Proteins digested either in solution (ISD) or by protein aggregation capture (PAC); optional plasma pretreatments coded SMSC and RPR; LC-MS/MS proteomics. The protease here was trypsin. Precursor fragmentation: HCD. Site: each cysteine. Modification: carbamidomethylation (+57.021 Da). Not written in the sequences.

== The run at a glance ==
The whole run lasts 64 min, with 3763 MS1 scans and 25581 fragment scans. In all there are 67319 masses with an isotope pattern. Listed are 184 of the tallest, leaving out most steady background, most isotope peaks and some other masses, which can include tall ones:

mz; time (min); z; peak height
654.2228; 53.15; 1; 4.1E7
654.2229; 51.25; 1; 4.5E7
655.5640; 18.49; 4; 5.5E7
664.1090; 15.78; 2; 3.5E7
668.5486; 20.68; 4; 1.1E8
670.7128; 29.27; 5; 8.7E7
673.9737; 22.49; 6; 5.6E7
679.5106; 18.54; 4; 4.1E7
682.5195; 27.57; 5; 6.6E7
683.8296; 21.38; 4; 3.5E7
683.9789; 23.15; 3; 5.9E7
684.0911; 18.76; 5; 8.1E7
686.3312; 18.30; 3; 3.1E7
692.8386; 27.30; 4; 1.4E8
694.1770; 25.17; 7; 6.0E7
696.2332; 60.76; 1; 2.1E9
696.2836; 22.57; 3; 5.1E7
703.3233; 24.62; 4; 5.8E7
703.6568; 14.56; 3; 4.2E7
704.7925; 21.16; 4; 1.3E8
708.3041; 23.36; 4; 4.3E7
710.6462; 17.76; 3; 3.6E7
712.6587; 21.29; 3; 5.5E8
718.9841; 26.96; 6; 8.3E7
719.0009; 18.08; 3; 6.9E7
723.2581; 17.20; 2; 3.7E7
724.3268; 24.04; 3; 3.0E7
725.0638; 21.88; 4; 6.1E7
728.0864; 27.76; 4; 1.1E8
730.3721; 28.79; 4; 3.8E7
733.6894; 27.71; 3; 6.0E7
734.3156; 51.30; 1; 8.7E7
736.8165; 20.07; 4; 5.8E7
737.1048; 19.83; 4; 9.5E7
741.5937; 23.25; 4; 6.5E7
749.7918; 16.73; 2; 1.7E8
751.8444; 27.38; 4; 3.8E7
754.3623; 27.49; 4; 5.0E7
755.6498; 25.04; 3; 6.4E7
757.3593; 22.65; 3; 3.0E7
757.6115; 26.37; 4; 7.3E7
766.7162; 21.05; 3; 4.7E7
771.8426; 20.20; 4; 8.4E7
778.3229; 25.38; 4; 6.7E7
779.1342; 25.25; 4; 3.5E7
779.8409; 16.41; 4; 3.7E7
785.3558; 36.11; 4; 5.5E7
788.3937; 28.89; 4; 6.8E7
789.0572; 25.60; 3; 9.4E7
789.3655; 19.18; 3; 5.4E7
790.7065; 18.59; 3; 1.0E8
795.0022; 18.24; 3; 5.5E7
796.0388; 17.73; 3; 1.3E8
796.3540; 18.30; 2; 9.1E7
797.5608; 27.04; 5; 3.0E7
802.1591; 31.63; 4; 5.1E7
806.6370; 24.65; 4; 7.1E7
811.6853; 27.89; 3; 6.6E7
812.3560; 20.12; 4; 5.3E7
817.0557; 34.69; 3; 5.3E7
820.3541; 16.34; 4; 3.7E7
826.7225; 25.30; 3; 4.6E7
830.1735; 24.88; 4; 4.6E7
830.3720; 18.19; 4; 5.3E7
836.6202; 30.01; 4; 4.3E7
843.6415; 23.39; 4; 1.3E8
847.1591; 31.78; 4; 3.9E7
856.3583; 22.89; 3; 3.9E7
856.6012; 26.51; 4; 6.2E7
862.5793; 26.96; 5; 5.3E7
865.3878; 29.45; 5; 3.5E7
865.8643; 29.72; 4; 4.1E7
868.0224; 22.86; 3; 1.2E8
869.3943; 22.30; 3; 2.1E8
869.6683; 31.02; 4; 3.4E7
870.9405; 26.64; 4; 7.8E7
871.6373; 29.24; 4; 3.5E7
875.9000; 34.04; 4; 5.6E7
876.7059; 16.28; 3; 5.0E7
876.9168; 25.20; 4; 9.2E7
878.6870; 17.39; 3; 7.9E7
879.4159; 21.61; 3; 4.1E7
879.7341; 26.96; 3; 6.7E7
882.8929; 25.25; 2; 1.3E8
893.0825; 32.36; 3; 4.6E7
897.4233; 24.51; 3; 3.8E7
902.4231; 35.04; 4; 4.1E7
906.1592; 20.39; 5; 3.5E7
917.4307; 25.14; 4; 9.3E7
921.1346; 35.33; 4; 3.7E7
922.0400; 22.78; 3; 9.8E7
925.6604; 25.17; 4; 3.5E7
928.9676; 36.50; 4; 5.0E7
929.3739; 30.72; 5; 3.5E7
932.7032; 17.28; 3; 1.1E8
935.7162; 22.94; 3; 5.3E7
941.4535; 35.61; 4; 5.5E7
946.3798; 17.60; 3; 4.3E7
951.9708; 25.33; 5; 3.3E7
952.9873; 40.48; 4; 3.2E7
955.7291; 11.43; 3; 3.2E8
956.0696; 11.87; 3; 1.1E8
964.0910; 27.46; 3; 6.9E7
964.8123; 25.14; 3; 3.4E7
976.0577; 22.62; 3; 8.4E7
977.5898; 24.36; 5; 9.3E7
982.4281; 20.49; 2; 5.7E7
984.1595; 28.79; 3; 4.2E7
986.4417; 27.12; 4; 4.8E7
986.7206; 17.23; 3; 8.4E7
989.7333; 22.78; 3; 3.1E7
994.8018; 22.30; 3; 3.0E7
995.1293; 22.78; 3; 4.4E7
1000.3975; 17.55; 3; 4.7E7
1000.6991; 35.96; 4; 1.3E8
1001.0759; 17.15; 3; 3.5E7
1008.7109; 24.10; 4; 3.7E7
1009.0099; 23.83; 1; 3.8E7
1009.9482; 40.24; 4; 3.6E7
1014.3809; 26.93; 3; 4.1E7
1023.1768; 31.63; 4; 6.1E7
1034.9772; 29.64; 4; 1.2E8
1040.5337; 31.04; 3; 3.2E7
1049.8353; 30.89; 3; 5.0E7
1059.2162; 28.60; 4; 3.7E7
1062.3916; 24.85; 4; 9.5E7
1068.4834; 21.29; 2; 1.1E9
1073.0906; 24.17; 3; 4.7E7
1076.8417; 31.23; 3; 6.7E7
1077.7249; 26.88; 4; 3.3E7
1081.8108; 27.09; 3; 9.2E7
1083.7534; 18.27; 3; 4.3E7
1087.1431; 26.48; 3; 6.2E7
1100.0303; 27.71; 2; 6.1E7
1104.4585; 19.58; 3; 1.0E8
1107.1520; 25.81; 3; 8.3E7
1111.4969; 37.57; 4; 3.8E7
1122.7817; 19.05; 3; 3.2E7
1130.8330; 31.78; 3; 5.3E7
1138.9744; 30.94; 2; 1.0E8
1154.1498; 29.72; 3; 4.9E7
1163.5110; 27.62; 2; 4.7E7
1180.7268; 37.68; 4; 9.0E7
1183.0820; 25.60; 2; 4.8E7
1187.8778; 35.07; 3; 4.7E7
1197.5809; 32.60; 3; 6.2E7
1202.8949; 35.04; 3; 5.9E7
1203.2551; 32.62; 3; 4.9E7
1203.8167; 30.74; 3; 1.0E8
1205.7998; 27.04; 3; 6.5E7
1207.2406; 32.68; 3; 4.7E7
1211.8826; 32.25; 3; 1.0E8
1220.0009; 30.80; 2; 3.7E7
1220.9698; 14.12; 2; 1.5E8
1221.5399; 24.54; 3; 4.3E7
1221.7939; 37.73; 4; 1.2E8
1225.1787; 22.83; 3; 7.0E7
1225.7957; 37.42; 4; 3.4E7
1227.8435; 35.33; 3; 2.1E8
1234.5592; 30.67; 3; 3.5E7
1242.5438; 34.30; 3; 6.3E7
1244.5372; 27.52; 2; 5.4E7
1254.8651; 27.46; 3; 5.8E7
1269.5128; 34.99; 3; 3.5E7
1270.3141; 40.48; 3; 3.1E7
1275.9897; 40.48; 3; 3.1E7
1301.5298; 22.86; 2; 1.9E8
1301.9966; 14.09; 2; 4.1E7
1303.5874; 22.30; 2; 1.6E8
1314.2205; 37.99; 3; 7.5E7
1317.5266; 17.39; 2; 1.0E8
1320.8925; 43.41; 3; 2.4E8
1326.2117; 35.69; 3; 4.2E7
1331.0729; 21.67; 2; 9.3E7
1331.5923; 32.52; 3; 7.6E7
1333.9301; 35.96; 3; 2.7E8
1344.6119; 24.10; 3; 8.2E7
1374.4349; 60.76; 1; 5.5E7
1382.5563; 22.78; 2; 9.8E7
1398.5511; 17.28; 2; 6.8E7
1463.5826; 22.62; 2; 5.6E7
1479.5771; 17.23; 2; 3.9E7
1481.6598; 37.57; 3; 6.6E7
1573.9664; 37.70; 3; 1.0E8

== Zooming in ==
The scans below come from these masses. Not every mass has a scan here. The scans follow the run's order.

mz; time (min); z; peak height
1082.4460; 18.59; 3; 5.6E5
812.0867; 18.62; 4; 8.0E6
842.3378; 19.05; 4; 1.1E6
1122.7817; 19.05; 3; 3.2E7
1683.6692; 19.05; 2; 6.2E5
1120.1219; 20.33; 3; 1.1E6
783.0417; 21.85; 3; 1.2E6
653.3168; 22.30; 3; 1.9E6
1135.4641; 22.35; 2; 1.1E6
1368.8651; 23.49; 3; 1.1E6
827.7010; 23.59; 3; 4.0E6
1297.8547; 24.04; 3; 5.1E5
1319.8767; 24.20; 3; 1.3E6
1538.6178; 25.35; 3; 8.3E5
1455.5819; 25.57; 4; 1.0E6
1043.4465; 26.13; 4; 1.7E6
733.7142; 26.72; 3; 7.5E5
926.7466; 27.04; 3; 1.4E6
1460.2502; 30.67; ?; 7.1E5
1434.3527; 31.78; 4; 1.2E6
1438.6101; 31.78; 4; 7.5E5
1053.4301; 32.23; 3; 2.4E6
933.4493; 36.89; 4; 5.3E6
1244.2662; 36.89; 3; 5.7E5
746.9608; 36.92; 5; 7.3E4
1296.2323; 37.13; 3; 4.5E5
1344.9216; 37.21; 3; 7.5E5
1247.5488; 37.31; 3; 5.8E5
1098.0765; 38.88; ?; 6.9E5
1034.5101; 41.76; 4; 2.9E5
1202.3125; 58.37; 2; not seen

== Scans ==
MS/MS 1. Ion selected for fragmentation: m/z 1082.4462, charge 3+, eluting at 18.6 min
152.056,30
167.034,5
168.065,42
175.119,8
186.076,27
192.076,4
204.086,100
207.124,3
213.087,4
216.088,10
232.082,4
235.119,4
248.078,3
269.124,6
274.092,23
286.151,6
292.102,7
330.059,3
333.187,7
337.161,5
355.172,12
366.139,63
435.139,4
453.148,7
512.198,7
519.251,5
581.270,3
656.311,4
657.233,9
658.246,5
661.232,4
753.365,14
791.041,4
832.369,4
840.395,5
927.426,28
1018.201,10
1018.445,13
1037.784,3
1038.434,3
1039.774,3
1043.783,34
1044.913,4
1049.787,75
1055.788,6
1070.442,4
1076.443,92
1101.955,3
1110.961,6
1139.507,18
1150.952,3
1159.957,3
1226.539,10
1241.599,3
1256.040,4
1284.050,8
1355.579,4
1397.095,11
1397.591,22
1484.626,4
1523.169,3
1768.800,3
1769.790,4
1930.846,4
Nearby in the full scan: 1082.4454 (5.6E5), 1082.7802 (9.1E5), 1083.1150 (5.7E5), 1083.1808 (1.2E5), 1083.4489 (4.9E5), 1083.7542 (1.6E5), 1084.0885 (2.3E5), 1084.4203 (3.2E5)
Peptide matches:
1. ERS[+79.9663]PEGPREEEAAGGEEESPDSSPHGEASR	0.90
Identified fragments: precursor-H2O³⁺ 1076.443; precursor-H3PO4³⁺ 1049.787; y9 927.426; y27²⁺ isotope 1397.591; y11 1139.507; y7 753.365; b3-H3PO4 355.172; y27²⁺ 1397.095; y12 1226.539; y1 175.119; y25²⁺ 1284.050; b3 453.148; y3 333.187; b2 286.151; b2-NH3 269.124; b21-H3PO4²⁺ 1110.961; y5 519.251; y8 840.395; y14 1484.626; b16-H3PO4²⁺ 832.369; b19-H2O²⁺ 1044.913; b5-H2O 661.232; y13 1355.579; y6 656.311; b3-H2O 435.139; int PH 235.119; int PD 213.087; b21²⁺ 1159.957; b21-H2O²⁺ 1150.952; b5-H3PO4 581.270; int PH-CO 207.124

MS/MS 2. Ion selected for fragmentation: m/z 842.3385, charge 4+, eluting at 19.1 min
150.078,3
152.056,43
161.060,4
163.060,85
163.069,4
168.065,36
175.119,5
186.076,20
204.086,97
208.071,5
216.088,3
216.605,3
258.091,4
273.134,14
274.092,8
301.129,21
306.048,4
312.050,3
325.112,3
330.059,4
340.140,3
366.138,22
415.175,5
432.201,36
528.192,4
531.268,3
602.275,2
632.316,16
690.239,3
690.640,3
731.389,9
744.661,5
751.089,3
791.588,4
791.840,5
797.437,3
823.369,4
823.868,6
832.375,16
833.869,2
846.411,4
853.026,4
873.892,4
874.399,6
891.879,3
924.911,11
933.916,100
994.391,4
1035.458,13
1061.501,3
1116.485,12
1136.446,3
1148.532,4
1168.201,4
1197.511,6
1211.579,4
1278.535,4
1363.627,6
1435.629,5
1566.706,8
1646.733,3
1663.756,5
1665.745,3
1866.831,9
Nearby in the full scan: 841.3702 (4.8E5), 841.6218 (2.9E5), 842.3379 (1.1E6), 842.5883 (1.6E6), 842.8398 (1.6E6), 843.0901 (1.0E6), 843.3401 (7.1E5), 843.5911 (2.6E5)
Peptide matches:
1. HYTN[+1702.5813]SSQDVTVPCR	0.90
Identified fragments: Y1²⁺ 933.916; oxonium HexNAc 204.086; oxonium HexNAc-2H2O 168.065; y3 432.201; oxonium HexHexNAc 366.138; b2 301.129; oxonium HexNAc-H2O 186.076; Y0²⁺ 832.375; y5 632.316; a2 273.134; Y2²⁺ 1035.458; Y3²⁺ 1116.485; Y1 1866.831; y6 731.389; y12 1363.627; Y4²⁺ 1197.511; y1 175.119; Y0 1663.756; y3-NH3 415.175; Y3³⁺ 744.661; oxonium Hex2HexNAc 528.192; Y5²⁺ 1278.535; y10 1148.532; int PC 258.091; y7 846.411; y4 531.268; Y2³⁺ 690.640; y9 1061.501; y3²⁺ 216.605

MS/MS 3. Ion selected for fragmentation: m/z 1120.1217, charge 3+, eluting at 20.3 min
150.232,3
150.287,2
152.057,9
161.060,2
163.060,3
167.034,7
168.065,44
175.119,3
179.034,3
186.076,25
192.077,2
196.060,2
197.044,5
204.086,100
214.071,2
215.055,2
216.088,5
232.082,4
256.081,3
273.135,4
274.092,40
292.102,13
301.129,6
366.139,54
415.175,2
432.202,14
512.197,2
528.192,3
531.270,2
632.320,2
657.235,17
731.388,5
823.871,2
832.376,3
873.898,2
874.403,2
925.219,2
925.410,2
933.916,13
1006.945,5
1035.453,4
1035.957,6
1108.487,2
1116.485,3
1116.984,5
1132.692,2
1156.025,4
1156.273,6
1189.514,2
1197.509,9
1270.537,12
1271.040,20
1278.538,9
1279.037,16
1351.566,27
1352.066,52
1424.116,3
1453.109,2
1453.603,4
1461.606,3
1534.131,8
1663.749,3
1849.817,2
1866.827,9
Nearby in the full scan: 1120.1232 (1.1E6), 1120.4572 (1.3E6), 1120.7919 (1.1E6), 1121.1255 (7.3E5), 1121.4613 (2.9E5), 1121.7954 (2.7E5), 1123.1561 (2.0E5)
Peptide matches:
1. HYTN[+1694.6027]SSQDVTVPCR	0.90
Identified fragments: oxonium HexNAc 204.086; oxonium HexHexNAc 366.139; oxonium HexNAc-2H2O 168.065; oxonium NeuAc-H2O 274.092; oxonium HexNAc-H2O 186.076; oxonium HexHexNAcNeuAc 657.235; Y5²⁺ isotope 1279.037; y3 432.202; oxonium NeuAc 292.102; Y1²⁺ 933.916; Y1 1866.827; Y4²⁺ 1197.509; Y5²⁺ 1278.538; b2 301.129; Y2²⁺ isotope 1035.957; y6 731.388; Y1+Fuc²⁺ 1006.945; Y3²⁺ isotope 1116.984; a2 273.135; Y2²⁺ 1035.453; oxonium Hex2HexNAc 528.192; Y0²⁺ 832.376; y1 175.119; Y0 1663.749; Y3²⁺ 1116.485; y5 632.320; oxonium HexHexNAcFuc 512.197; y3-NH3 415.175; y4 531.270; Y2+Fuc²⁺ 1108.487

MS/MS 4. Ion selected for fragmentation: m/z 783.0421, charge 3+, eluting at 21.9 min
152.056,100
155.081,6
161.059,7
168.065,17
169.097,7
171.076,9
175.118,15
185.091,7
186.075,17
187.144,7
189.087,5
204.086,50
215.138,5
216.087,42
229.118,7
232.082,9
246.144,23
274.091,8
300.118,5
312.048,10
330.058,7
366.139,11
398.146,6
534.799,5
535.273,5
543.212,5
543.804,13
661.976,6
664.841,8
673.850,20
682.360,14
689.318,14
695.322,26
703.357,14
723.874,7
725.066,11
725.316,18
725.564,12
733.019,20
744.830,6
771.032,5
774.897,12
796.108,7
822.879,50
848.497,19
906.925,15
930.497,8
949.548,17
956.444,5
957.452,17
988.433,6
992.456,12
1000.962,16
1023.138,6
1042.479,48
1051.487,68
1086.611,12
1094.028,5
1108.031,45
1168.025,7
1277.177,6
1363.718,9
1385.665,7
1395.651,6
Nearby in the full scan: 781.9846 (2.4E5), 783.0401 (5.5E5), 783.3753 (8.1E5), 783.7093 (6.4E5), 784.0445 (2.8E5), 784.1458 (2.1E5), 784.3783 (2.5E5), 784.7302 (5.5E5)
Peptide matches:
1. GSSGGSGAKPSDAASEAARPATSTLN	0.90
Identified fragments: b24²⁺ 1051.487; b19²⁺ 822.879; b24-H2O²⁺ 1042.479; b25²⁺ 1108.031; y2 246.144; b22²⁺ 957.452; b23²⁺ 1000.962; b21²⁺ 906.925; y7 703.357; b9 689.318; b23-NH3²⁺ 992.456; y9 930.497; y2-NH3 229.118; b18²⁺ 744.830; b12 988.433; b8-H2O 543.212; y5 535.273; int PSD 300.118

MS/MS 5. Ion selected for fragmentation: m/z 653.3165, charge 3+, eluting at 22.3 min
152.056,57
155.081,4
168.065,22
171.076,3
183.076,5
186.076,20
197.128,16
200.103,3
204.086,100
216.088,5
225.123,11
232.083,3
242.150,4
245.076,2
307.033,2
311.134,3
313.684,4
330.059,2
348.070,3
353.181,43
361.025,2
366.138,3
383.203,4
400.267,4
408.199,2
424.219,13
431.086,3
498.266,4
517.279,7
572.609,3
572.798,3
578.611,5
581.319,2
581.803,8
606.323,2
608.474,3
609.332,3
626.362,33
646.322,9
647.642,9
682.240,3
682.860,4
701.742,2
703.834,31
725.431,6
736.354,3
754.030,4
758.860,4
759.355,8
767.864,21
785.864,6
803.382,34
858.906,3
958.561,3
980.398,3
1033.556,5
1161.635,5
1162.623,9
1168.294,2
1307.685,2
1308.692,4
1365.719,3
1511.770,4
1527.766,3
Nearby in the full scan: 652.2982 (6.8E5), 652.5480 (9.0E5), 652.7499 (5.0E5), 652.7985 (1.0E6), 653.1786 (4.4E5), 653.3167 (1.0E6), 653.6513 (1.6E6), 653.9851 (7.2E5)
Peptide matches:
1. [-17.0265]-QLQAQDEEGGGHVPERPK	0.99
Identified fragments: b3 353.181; y15²⁺ 803.382; y5 626.362; y13²⁺ 703.834; y14²⁺ 767.864; a2 197.128; b4 424.219; b2 225.123; precursor-NH3³⁺ 647.642; y12²⁺ 646.322; y11²⁺ 581.803; y14-NH3²⁺ 759.355; y10²⁺ 517.279; y6 725.431; y16³⁺ 578.611; y10 1033.556; int PER 383.203; y5²⁺ 313.684; int LQ 242.150; y3 400.267; y14-H2O²⁺ 758.860; int QA 200.103; y16-NH3²⁺ 858.906; y11-H2O²⁺ 572.798; y5-NH3 609.332; int DE 245.076

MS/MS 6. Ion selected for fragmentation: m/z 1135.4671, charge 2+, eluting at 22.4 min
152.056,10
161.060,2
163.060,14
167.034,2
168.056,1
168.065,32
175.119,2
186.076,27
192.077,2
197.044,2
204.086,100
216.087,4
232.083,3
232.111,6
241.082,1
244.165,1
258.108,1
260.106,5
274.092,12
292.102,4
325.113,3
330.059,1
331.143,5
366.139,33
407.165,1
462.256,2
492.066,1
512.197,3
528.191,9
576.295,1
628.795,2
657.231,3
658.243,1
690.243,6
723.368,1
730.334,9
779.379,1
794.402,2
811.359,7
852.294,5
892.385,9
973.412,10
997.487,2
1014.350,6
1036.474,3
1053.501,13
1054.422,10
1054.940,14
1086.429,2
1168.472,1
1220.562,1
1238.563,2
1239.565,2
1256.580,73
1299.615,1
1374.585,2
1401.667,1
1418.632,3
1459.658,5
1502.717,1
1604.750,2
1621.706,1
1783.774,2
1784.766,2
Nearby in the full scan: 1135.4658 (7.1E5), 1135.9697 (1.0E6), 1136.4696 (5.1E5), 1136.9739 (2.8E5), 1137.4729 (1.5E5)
Peptide matches:
1. CVAFNDTVK carrying about 1216 Da of N-glycan of unsettled composition	0.90
Identified fragments: oxonium HexNAc 204.086; Y1 1256.580; oxonium HexHexNAc 366.139; oxonium HexNAc-2H2O 168.065; oxonium HexNAc-H2O 186.076; Y0 1053.501; Y5²⁺ 973.412; Y4²⁺ 892.385; oxonium Hex2HexNAc 528.191; Y2²⁺ 730.334; Y3²⁺ 811.359; a2 232.111; b3 331.143; b2 260.106; Y2 1459.658; Y1²⁺ 628.795; y7 794.402; Y4 isotope 1784.766; y4 462.256; Y4 1783.774; Y3 1621.706; y5 576.295; y6 723.368

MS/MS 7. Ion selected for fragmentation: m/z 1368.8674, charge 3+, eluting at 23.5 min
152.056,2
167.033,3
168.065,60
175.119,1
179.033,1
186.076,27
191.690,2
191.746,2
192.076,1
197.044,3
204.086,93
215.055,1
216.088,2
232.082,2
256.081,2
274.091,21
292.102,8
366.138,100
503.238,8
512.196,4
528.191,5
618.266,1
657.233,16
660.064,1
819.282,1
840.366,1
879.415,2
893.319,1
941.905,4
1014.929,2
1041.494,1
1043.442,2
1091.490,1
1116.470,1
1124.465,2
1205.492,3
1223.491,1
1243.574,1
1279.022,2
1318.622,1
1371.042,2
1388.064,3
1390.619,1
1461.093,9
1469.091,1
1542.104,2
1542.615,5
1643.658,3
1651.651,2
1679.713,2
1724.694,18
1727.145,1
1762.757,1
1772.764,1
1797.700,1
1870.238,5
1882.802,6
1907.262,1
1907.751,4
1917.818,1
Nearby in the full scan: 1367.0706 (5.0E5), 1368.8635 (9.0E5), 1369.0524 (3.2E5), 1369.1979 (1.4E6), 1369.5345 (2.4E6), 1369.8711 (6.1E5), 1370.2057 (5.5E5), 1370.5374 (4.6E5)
Peptide matches:
1. CKGN[+2424.8671]ESSLWDCPAR	0.90
Identified fragments: oxonium HexHexNAc 366.138; oxonium HexNAc 204.086; oxonium HexNAc-2H2O 168.065; oxonium HexNAc-H2O 186.076; oxonium NeuAc-H2O 274.091; oxonium HexHexNAcNeuAc 657.233; oxonium NeuAc 292.102; y4 503.238; Y1 1882.802; oxonium Hex2HexNAc 528.191; Y1²⁺ 941.905; oxonium HexHexNAcFuc 512.196; Y4²⁺ 1205.492; Y1+Fuc²⁺ 1014.929; Y2²⁺ 1043.442; Y3²⁺ 1124.465; Y0 1679.713; y9 1091.490; Y2+Fuc²⁺ 1116.470; y1 175.119; Y0²⁺ 840.366; y5 618.266

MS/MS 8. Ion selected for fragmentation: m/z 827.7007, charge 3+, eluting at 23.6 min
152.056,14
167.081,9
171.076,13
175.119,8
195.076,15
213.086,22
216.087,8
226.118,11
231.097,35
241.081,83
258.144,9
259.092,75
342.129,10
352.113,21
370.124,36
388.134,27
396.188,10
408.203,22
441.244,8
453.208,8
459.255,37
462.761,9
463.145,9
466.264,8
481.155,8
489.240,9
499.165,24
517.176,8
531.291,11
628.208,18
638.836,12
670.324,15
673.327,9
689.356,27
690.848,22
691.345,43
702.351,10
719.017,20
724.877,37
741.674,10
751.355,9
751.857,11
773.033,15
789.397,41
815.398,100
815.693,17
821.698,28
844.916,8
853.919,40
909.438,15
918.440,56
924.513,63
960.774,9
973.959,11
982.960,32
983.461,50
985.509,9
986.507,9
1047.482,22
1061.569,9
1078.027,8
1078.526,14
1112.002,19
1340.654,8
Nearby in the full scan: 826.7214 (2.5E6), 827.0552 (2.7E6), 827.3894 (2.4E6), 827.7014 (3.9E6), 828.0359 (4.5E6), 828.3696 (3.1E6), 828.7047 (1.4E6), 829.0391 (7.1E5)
Peptide matches:
1. EEEEEEEEATNTHPPASLPSQK	0.99
Identified fragments: b2-H2O 241.081; b2 259.092; y9 924.513; y17²⁺ 918.440; y18²⁺ isotope 983.461; y15²⁺ 789.397; y16²⁺ 853.919; y14²⁺ 724.877; y4 459.255; b3-H2O 370.124; a2 231.097; y18²⁺ 982.960; precursor-H2O³⁺ 821.698; b3 388.134; y13²⁺ 689.356; b4-H2O 499.165; y19²⁺ 1047.482; y20²⁺ 1112.002; b5-H2O 628.208; y17-H2O²⁺ 909.438; y12²⁺ 638.836; y10²⁺ 531.291; y18-H2O²⁺ 973.959; y20³⁺ 741.674; y9²⁺ 462.761; y2-NH3 258.144; y10 1061.569; b4 517.176; y4-H2O 441.244; int PPASL 466.264; y16-H2O²⁺ 844.916

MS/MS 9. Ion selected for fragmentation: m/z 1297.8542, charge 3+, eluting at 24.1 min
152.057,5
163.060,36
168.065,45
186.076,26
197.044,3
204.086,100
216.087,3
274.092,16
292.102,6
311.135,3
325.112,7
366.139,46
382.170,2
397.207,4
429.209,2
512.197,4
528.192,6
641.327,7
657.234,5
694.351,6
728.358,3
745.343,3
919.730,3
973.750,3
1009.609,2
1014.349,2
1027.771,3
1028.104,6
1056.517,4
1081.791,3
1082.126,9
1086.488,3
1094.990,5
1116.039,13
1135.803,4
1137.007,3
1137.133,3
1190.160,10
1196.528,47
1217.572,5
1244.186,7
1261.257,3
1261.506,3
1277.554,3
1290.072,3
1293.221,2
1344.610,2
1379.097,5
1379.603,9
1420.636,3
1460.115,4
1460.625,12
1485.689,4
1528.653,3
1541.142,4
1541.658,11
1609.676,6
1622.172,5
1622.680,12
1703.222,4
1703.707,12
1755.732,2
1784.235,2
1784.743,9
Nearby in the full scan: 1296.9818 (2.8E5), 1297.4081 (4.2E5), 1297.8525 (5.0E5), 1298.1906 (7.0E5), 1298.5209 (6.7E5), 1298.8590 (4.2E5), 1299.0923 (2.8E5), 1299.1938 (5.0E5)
Peptide matches:
1. LRNPCTSEQNCTSPFSYK carrying about 1703 Da of N-glycan of unsettled composition	0.90
Identified fragments: oxonium HexNAc 204.086; Y1²⁺ 1196.528; oxonium HexHexNAc 366.139; oxonium HexNAc-2H2O 168.065; oxonium HexNAc-H2O 186.076; Y3²⁺ isotope 1379.603; b5 641.327; Y5³⁺ isotope 1028.104; oxonium Hex2HexNAc 528.192; Y0²⁺ 1094.990; Y3²⁺ 1379.097; Y5²⁺ 1541.142; y3 397.207; Y4²⁺ 1460.115; Y4³⁺ 973.750; Y3³⁺ 919.730; b9 1086.488; Y5³⁺ 1027.771; y6 728.358

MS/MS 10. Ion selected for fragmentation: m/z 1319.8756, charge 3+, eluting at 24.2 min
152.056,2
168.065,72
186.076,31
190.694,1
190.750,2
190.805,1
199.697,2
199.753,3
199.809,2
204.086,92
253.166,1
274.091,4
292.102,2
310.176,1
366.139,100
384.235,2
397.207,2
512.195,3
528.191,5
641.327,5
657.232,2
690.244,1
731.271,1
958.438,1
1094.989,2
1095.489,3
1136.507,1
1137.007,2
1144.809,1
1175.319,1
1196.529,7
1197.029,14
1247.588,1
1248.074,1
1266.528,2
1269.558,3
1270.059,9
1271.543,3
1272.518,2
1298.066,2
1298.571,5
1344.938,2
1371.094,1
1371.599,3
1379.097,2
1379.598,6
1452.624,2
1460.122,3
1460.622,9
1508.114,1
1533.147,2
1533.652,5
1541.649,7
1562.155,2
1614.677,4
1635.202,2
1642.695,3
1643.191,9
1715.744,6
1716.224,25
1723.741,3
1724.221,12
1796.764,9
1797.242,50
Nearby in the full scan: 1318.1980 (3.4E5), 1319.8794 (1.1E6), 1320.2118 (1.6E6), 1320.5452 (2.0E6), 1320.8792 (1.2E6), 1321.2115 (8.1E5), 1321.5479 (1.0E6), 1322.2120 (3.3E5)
Peptide matches:
1. LRNPCTSEQNCTSPFSYK plus an N-glycan near 1769 Da; its composition is open	0.90
Identified fragments: oxonium HexHexNAc 366.139; oxonium HexNAc 204.086; oxonium HexNAc-2H2O 168.065; oxonium HexNAc-H2O 186.076; Y1²⁺ isotope 1197.029; Y4²⁺ isotope 1460.622; Y1²⁺ 1196.529; Y3²⁺ isotope 1379.598; oxonium Hex2HexNAc 528.191; Y0²⁺ isotope 1095.489; Y4²⁺ 1460.122; oxonium HexHexNAcFuc 512.195; Y1+Fuc²⁺ 1269.558; Y2+Fuc²⁺ isotope 1371.599; y3 397.207; Y0²⁺ 1094.989; Y3²⁺ 1379.097; b3 384.235; Y2²⁺ 1298.066; b8 958.438; y2 310.176; Y2+Fuc²⁺ 1371.094; b2-NH3 253.166

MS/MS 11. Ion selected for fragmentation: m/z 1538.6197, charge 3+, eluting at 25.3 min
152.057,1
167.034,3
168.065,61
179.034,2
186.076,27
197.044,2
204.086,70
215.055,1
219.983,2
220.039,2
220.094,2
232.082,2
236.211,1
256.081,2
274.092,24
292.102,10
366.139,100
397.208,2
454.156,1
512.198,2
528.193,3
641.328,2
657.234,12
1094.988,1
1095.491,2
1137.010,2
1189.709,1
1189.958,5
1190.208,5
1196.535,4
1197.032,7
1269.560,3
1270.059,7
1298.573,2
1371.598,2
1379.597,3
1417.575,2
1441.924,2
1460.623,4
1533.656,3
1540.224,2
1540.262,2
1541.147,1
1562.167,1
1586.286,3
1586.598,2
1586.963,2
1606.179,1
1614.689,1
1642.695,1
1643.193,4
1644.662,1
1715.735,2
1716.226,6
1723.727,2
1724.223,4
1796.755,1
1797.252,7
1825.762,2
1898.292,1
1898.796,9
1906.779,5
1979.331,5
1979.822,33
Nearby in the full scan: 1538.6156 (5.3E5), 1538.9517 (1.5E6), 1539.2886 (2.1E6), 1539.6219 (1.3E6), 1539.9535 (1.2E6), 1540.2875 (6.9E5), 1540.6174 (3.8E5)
Peptide matches: no confident match

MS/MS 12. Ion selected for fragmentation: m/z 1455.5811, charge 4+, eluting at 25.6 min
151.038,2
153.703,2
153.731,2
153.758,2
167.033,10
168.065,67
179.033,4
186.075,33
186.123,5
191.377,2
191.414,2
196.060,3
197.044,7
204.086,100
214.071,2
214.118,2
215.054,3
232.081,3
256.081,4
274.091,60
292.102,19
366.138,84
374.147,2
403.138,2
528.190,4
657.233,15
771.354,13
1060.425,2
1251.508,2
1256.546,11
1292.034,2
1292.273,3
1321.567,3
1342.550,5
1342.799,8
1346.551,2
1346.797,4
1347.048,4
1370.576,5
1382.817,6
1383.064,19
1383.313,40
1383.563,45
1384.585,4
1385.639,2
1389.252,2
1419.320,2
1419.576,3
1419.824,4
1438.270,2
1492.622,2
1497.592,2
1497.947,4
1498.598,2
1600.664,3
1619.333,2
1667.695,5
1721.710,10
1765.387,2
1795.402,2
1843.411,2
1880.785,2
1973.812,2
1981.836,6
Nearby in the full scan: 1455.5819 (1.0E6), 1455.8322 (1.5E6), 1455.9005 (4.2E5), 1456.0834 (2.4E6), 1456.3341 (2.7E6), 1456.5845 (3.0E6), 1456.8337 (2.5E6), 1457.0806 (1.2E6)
Peptide matches: unidentified

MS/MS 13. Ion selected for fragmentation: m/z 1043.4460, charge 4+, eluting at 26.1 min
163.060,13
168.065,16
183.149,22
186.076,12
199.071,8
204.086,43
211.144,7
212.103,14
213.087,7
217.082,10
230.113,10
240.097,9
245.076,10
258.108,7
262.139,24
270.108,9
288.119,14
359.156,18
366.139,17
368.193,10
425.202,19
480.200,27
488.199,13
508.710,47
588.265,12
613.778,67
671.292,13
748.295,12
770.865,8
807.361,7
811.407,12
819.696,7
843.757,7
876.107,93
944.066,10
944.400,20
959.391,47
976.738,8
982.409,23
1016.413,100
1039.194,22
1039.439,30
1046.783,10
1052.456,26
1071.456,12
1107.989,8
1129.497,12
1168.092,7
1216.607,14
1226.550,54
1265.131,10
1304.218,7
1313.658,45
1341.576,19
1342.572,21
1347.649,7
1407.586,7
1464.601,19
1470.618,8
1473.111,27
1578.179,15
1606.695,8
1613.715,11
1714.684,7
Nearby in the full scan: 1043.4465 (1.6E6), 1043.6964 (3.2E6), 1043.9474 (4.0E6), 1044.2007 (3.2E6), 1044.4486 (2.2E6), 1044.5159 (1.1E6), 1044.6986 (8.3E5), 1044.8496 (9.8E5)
Peptide matches:
1. QEKPVNGEDKGDSGVDTQNSEGNADEEDPLGPNCYYDK	0.90
Identified fragments: y8 1016.413; y10²⁺ 613.778; y10 1226.550; y7 959.391; y8²⁺ 508.710; precursor-NH3⁴⁺ isotope 1039.439; b28²⁺ 1473.111; y7²⁺ 480.200; b30³⁺ 1052.456; y2 262.139; b28³⁺ 982.409; precursor-NH3⁴⁺ 1039.194; int PL-CO 183.149; b26-NH3²⁺ 1342.572; b27³⁺ isotope 944.400; y11 1341.576; y3 425.202; b28-NH3²⁺ 1464.601; int DSGV 359.156; y5-NH3²⁺ 366.139; b30²⁺ 1578.179; int PN 212.103; y11²⁺ 671.292; y5 748.295; b31³⁺ 1071.456; y4 588.265; y9 1129.497; int ED 245.076; b27³⁺ 944.066; int DT 217.082; b3-H2O 368.193; a2 230.113; b2-H2O 240.097; int DT-H2O 199.071; b21²⁺ 1107.989; b15²⁺ 770.865; b31²⁺ 1606.695; y12 1470.618; int PL 211.144; b24³⁺ 819.696; y14 1714.684; int DP 213.087; b2 258.108

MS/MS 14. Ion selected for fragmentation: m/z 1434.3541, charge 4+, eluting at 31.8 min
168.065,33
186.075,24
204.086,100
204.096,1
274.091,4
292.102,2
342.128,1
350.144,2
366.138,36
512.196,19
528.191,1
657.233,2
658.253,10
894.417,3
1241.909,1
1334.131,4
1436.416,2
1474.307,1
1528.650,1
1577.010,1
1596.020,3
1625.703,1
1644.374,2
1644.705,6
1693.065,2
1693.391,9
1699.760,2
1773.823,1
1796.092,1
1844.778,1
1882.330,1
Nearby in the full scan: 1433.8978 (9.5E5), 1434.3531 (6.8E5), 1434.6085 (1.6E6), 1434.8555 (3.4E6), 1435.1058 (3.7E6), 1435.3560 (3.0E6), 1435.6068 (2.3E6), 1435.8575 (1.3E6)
Peptide matches: unidentified

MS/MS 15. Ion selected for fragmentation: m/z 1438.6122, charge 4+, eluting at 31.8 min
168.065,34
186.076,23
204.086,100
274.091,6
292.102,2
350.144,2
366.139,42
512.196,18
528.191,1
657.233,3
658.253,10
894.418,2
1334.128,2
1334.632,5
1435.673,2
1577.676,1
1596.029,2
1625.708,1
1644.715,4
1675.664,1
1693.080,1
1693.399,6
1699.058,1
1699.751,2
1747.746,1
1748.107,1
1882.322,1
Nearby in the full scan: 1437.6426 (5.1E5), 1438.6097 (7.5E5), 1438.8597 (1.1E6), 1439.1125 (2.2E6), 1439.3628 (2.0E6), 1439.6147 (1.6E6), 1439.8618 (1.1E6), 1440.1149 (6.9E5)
Peptide matches: no confident match

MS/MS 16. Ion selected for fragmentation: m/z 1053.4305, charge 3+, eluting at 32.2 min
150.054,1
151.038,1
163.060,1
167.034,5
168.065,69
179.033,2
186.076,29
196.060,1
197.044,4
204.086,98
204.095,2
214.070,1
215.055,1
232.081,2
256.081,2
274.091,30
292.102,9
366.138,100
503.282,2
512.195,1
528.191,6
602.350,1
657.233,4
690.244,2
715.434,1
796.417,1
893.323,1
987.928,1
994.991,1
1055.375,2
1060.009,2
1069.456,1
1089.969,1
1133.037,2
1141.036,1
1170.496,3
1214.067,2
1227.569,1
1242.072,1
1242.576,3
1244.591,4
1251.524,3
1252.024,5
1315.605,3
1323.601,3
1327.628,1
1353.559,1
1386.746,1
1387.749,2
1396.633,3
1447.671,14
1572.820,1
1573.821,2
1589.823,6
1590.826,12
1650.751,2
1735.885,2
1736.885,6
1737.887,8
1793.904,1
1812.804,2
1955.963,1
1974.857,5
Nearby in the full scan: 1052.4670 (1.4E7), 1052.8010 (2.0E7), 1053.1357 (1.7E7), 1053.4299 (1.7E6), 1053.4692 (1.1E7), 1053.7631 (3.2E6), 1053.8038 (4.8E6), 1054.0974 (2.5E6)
Peptide matches: not identified

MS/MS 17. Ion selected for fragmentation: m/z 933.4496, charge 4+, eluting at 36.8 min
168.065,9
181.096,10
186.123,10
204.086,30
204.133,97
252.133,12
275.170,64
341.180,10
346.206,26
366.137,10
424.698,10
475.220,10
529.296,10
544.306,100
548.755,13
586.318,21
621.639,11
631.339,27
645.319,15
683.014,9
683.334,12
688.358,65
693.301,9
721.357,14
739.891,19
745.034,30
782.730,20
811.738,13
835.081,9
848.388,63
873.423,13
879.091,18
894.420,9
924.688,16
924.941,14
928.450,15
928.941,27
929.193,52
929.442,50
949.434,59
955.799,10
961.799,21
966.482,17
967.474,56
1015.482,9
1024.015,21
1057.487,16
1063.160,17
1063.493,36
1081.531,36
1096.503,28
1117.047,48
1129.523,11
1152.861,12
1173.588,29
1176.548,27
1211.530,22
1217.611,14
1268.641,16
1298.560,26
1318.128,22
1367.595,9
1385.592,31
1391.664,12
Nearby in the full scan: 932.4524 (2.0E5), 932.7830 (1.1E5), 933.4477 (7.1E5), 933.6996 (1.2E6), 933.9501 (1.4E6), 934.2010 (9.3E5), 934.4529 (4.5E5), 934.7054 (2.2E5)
Peptide matches:
1. KEGITGPPADSSKPIGPDDAIDALSSDFTCGSPTAAGK	0.99
Identified fragments: y6 544.306; y2 204.133; y8 688.358; y3 275.170; y9 848.388; y10 949.434; b20²⁺ 967.474; precursor-NH3⁴⁺ 929.193; precursor-NH3⁴⁺ isotope 929.442; b23²⁺ 1117.047; b32³⁺ isotope 1063.493; b22²⁺ 1081.531; y14 1385.592; b23³⁺ 745.034; b24²⁺ 1173.588; y11 1096.503; b36³⁺ 1176.548; precursor-H2O⁴⁺ 928.941; y7 631.339; y4 346.206; y13 1298.560; y12 1211.530; b27²⁺ 1318.128; b6 586.318; b29³⁺ 961.799; b21²⁺ 1024.015; b24³⁺ 782.730; b15²⁺ 739.891; b27³⁺ 879.091; b32³⁺ 1063.160; b10 966.482; b13 1268.641; b20³⁺ 645.319; b22³⁺ 721.357; b25³⁺ 811.738; y11²⁺ 548.755; b35³⁺ 1152.861; b28²⁺ 1391.664; int GPP 252.133; b19³⁺ 621.639; y10²⁺ 475.220; y9²⁺ 424.698; b5 529.296; int PTAA 341.180; y2-H2O 186.123; b21³⁺ 683.014; y14²⁺ 693.301

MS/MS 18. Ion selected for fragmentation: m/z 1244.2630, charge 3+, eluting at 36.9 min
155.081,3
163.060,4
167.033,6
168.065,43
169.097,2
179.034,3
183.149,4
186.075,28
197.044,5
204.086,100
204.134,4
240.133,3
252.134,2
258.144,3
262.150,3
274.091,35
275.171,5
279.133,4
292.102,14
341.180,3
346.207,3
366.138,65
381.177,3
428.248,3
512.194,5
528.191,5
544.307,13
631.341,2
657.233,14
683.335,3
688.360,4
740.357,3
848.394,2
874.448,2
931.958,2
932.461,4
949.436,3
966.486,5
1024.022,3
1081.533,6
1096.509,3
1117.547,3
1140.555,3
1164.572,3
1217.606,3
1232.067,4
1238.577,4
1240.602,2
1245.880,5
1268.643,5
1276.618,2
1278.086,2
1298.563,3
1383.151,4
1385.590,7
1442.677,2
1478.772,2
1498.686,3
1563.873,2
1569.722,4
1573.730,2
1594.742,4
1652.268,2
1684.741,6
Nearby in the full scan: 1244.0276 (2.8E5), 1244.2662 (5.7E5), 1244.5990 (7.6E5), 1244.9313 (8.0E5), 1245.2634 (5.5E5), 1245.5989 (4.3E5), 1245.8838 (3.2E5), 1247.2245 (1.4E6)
The same neutral mass as scan 17, at another charge and at about the same time. The peaks in common include scan 17's y6, y7, y8, y9, y10, y11, y13 and y14.
Peptide matches:
1. KEGITGPPADSSKPIGPDDAIDALSSDFTCGSPTAAGK	0.99
Identified fragments: y6 544.307; y14 1385.590; b22²⁺ 1081.533; y17 1684.741; b13 1268.643; b10 966.486; y3 275.171; precursor-NH3³⁺ 1238.577; y2 204.134; y25²⁺ 1232.067; y8 688.360; y16 1569.722; b19²⁺ isotope 932.461; y28²⁺ 1383.151; y15 1498.686; y4 346.207; y11 1096.509; b21²⁺ 1024.022; int PPAD 381.177; b24-H2O²⁺ 1164.572; b2-H2O 240.133; y13 1298.563; int PTAA 341.180; y10 949.436; b4 428.248; b12 1140.555; b2 258.144; b15 1478.772; int GPP 252.134; y7 631.341; y9 848.394; b19²⁺ 931.958; y34²⁺ 1652.268; b18²⁺ 874.448

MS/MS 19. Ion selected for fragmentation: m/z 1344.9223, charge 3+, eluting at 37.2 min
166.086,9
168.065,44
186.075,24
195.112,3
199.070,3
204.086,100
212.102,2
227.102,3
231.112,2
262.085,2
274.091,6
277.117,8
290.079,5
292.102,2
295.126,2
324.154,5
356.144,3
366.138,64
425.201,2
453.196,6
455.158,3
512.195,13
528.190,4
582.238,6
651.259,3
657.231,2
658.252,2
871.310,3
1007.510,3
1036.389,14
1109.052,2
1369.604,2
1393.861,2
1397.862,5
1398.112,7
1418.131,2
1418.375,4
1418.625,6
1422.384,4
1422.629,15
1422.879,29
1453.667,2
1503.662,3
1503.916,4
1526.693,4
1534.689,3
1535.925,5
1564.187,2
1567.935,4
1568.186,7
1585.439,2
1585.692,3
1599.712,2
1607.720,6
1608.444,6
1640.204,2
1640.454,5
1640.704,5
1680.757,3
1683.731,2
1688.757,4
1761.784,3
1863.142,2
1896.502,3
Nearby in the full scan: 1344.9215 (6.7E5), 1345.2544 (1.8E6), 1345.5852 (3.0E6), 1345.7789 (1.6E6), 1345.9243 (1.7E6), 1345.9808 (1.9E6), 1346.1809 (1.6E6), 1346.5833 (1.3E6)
Peptide matches: none found

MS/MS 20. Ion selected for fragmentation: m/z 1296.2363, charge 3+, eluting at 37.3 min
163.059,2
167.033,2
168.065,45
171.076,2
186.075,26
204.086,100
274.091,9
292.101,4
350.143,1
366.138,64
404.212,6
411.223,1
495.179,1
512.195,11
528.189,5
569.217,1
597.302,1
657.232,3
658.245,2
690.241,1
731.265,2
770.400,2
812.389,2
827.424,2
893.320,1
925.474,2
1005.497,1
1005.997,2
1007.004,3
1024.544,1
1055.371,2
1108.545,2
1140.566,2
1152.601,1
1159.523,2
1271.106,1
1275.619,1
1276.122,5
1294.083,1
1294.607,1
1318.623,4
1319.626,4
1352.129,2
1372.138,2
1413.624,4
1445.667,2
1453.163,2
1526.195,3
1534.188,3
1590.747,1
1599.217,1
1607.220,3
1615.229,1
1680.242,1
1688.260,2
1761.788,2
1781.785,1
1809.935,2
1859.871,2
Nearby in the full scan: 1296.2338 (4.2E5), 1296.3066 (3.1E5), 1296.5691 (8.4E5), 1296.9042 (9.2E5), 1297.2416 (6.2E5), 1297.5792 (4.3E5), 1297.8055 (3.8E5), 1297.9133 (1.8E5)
Peptide matches:
1. LNDTTLQVLNTWYTK, glycosylated (about 2077 Da of glycan, composition uncertain)	0.90
Identified fragments: oxonium HexNAc 204.086; oxonium HexHexNAc 366.138; oxonium HexNAc-2H2O 168.065; oxonium HexNAc-H2O 186.075; oxonium HexHexNAcFuc 512.195; oxonium Hex2HexNAc 528.189; Y1²⁺ 1007.004; y7 925.474; Y2²⁺ 1108.545; Y0 1809.935; y6 812.389; y3 411.223; y9 1152.601; y8 1024.544; y4 597.302

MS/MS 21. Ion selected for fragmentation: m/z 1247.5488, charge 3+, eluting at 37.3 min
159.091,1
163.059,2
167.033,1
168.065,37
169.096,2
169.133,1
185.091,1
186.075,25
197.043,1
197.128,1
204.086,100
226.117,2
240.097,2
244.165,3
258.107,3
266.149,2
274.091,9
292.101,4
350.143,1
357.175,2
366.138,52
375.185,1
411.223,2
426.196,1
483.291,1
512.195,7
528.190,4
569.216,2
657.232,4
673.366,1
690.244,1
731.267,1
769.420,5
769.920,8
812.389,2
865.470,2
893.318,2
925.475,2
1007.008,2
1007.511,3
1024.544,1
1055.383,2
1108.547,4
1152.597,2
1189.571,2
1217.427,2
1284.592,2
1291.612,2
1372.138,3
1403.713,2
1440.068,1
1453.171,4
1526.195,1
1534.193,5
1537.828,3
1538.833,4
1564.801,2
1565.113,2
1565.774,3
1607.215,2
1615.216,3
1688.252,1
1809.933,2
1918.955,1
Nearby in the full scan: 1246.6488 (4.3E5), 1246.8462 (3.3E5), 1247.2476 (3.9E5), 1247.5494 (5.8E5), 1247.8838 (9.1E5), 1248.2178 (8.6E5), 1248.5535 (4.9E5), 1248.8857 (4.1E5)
Peptide matches:
1. LNDTTLQVLNTWYTK plus an N-glycan near 1931 Da; its composition is open	0.90
Identified fragments: oxonium HexNAc 204.086; oxonium HexHexNAc 366.138; oxonium HexNAc-2H2O 168.065; oxonium HexNAc-H2O 186.075; oxonium HexHexNAcFuc 512.195; oxonium Hex2HexNAc 528.190; Y2²⁺ 1108.547; y8-NH3 1007.511; y13-NH3 1565.774; Y0 1809.933; Y1²⁺ 1007.008; y7 925.475; y9 1152.597; y3 411.223; y6 812.389; y13-H2O 1564.801; Y3²⁺ 1189.571; Imm-W 159.091; y8 1024.544; b4-H2O 426.196

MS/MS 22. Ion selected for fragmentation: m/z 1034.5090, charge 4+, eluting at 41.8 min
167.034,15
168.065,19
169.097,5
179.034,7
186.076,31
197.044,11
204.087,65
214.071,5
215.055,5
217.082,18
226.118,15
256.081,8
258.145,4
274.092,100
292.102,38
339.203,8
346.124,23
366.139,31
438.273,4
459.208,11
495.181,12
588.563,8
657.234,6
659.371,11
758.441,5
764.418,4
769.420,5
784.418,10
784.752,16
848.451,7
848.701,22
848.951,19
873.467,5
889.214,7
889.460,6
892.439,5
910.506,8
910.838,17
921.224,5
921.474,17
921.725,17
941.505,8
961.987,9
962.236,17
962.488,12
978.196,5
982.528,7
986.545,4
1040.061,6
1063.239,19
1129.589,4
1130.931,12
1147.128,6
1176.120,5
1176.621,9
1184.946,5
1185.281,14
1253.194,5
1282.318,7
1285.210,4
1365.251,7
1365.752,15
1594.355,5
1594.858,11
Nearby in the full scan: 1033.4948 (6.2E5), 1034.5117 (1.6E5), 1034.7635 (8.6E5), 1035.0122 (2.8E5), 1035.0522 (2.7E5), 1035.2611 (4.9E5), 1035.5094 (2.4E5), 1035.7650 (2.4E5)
Peptide matches: no reliable match

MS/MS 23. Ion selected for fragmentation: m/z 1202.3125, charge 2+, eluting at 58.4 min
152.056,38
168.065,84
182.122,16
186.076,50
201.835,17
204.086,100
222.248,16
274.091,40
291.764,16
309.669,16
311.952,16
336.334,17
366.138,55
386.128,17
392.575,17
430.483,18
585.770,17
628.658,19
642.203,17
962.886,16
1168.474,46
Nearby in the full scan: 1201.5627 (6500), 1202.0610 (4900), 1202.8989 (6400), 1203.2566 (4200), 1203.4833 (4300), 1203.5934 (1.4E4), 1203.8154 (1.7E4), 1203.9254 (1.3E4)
Peptide matches: unknown

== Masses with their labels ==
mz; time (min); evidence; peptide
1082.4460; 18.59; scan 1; ERS[+79.9663]PEGPREEEAAGGEEESPDSSPHGEASR
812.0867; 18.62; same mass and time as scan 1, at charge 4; ERS[+79.9663]PEGPREEEAAGGEEESPDSSPHGEASR
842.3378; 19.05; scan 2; HYTN[+1702.5813]SSQDVTVPCR
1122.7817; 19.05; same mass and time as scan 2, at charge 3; HYTN[+1702.5813]SSQDVTVPCR
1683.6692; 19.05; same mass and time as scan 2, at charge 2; HYTN[+1702.5813]SSQDVTVPCR
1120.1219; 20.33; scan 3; HYTN[+1694.6027]SSQDVTVPCR
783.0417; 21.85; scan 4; GSSGGSGAKPSDAASEAARPATSTLN
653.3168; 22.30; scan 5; [-17.0265]-QLQAQDEEGGGHVPERPK
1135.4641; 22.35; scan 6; CVAFNDTVK with an N-glycan of about 1216 Da, composition not settled
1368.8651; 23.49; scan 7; CKGN[+2424.8671]ESSLWDCPAR
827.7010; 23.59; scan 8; EEEEEEEEATNTHPPASLPSQK
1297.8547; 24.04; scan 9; LRNPCTSEQNCTSPFSYK, glycosylated (about 1703 Da of glycan, composition uncertain)
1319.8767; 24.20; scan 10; LRNPCTSEQNCTSPFSYK carrying about 1769 Da of N-glycan of unsettled composition
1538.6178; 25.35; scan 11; unknown
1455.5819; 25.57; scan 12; unknown
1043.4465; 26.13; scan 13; QEKPVNGEDKGDSGVDTQNSEGNADEEDPLGPNCYYDK
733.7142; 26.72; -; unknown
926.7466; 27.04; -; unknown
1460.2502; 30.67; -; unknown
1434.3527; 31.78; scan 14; unknown
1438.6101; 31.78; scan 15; unknown
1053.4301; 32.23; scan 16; unknown
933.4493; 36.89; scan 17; KEGITGPPADSSKPIGPDDAIDALSSDFTCGSPTAAGK
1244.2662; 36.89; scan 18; KEGITGPPADSSKPIGPDDAIDALSSDFTCGSPTAAGK
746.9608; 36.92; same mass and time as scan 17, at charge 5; KEGITGPPADSSKPIGPDDAIDALSSDFTCGSPTAAGK
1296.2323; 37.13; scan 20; LNDTTLQVLNTWYTK carrying about 2077 Da of N-glycan of unsettled composition
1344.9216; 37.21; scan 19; unknown
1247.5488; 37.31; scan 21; LNDTTLQVLNTWYTK carrying about 1931 Da of N-glycan of unsettled composition
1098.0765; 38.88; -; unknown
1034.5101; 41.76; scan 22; unknown
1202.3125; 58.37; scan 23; unknown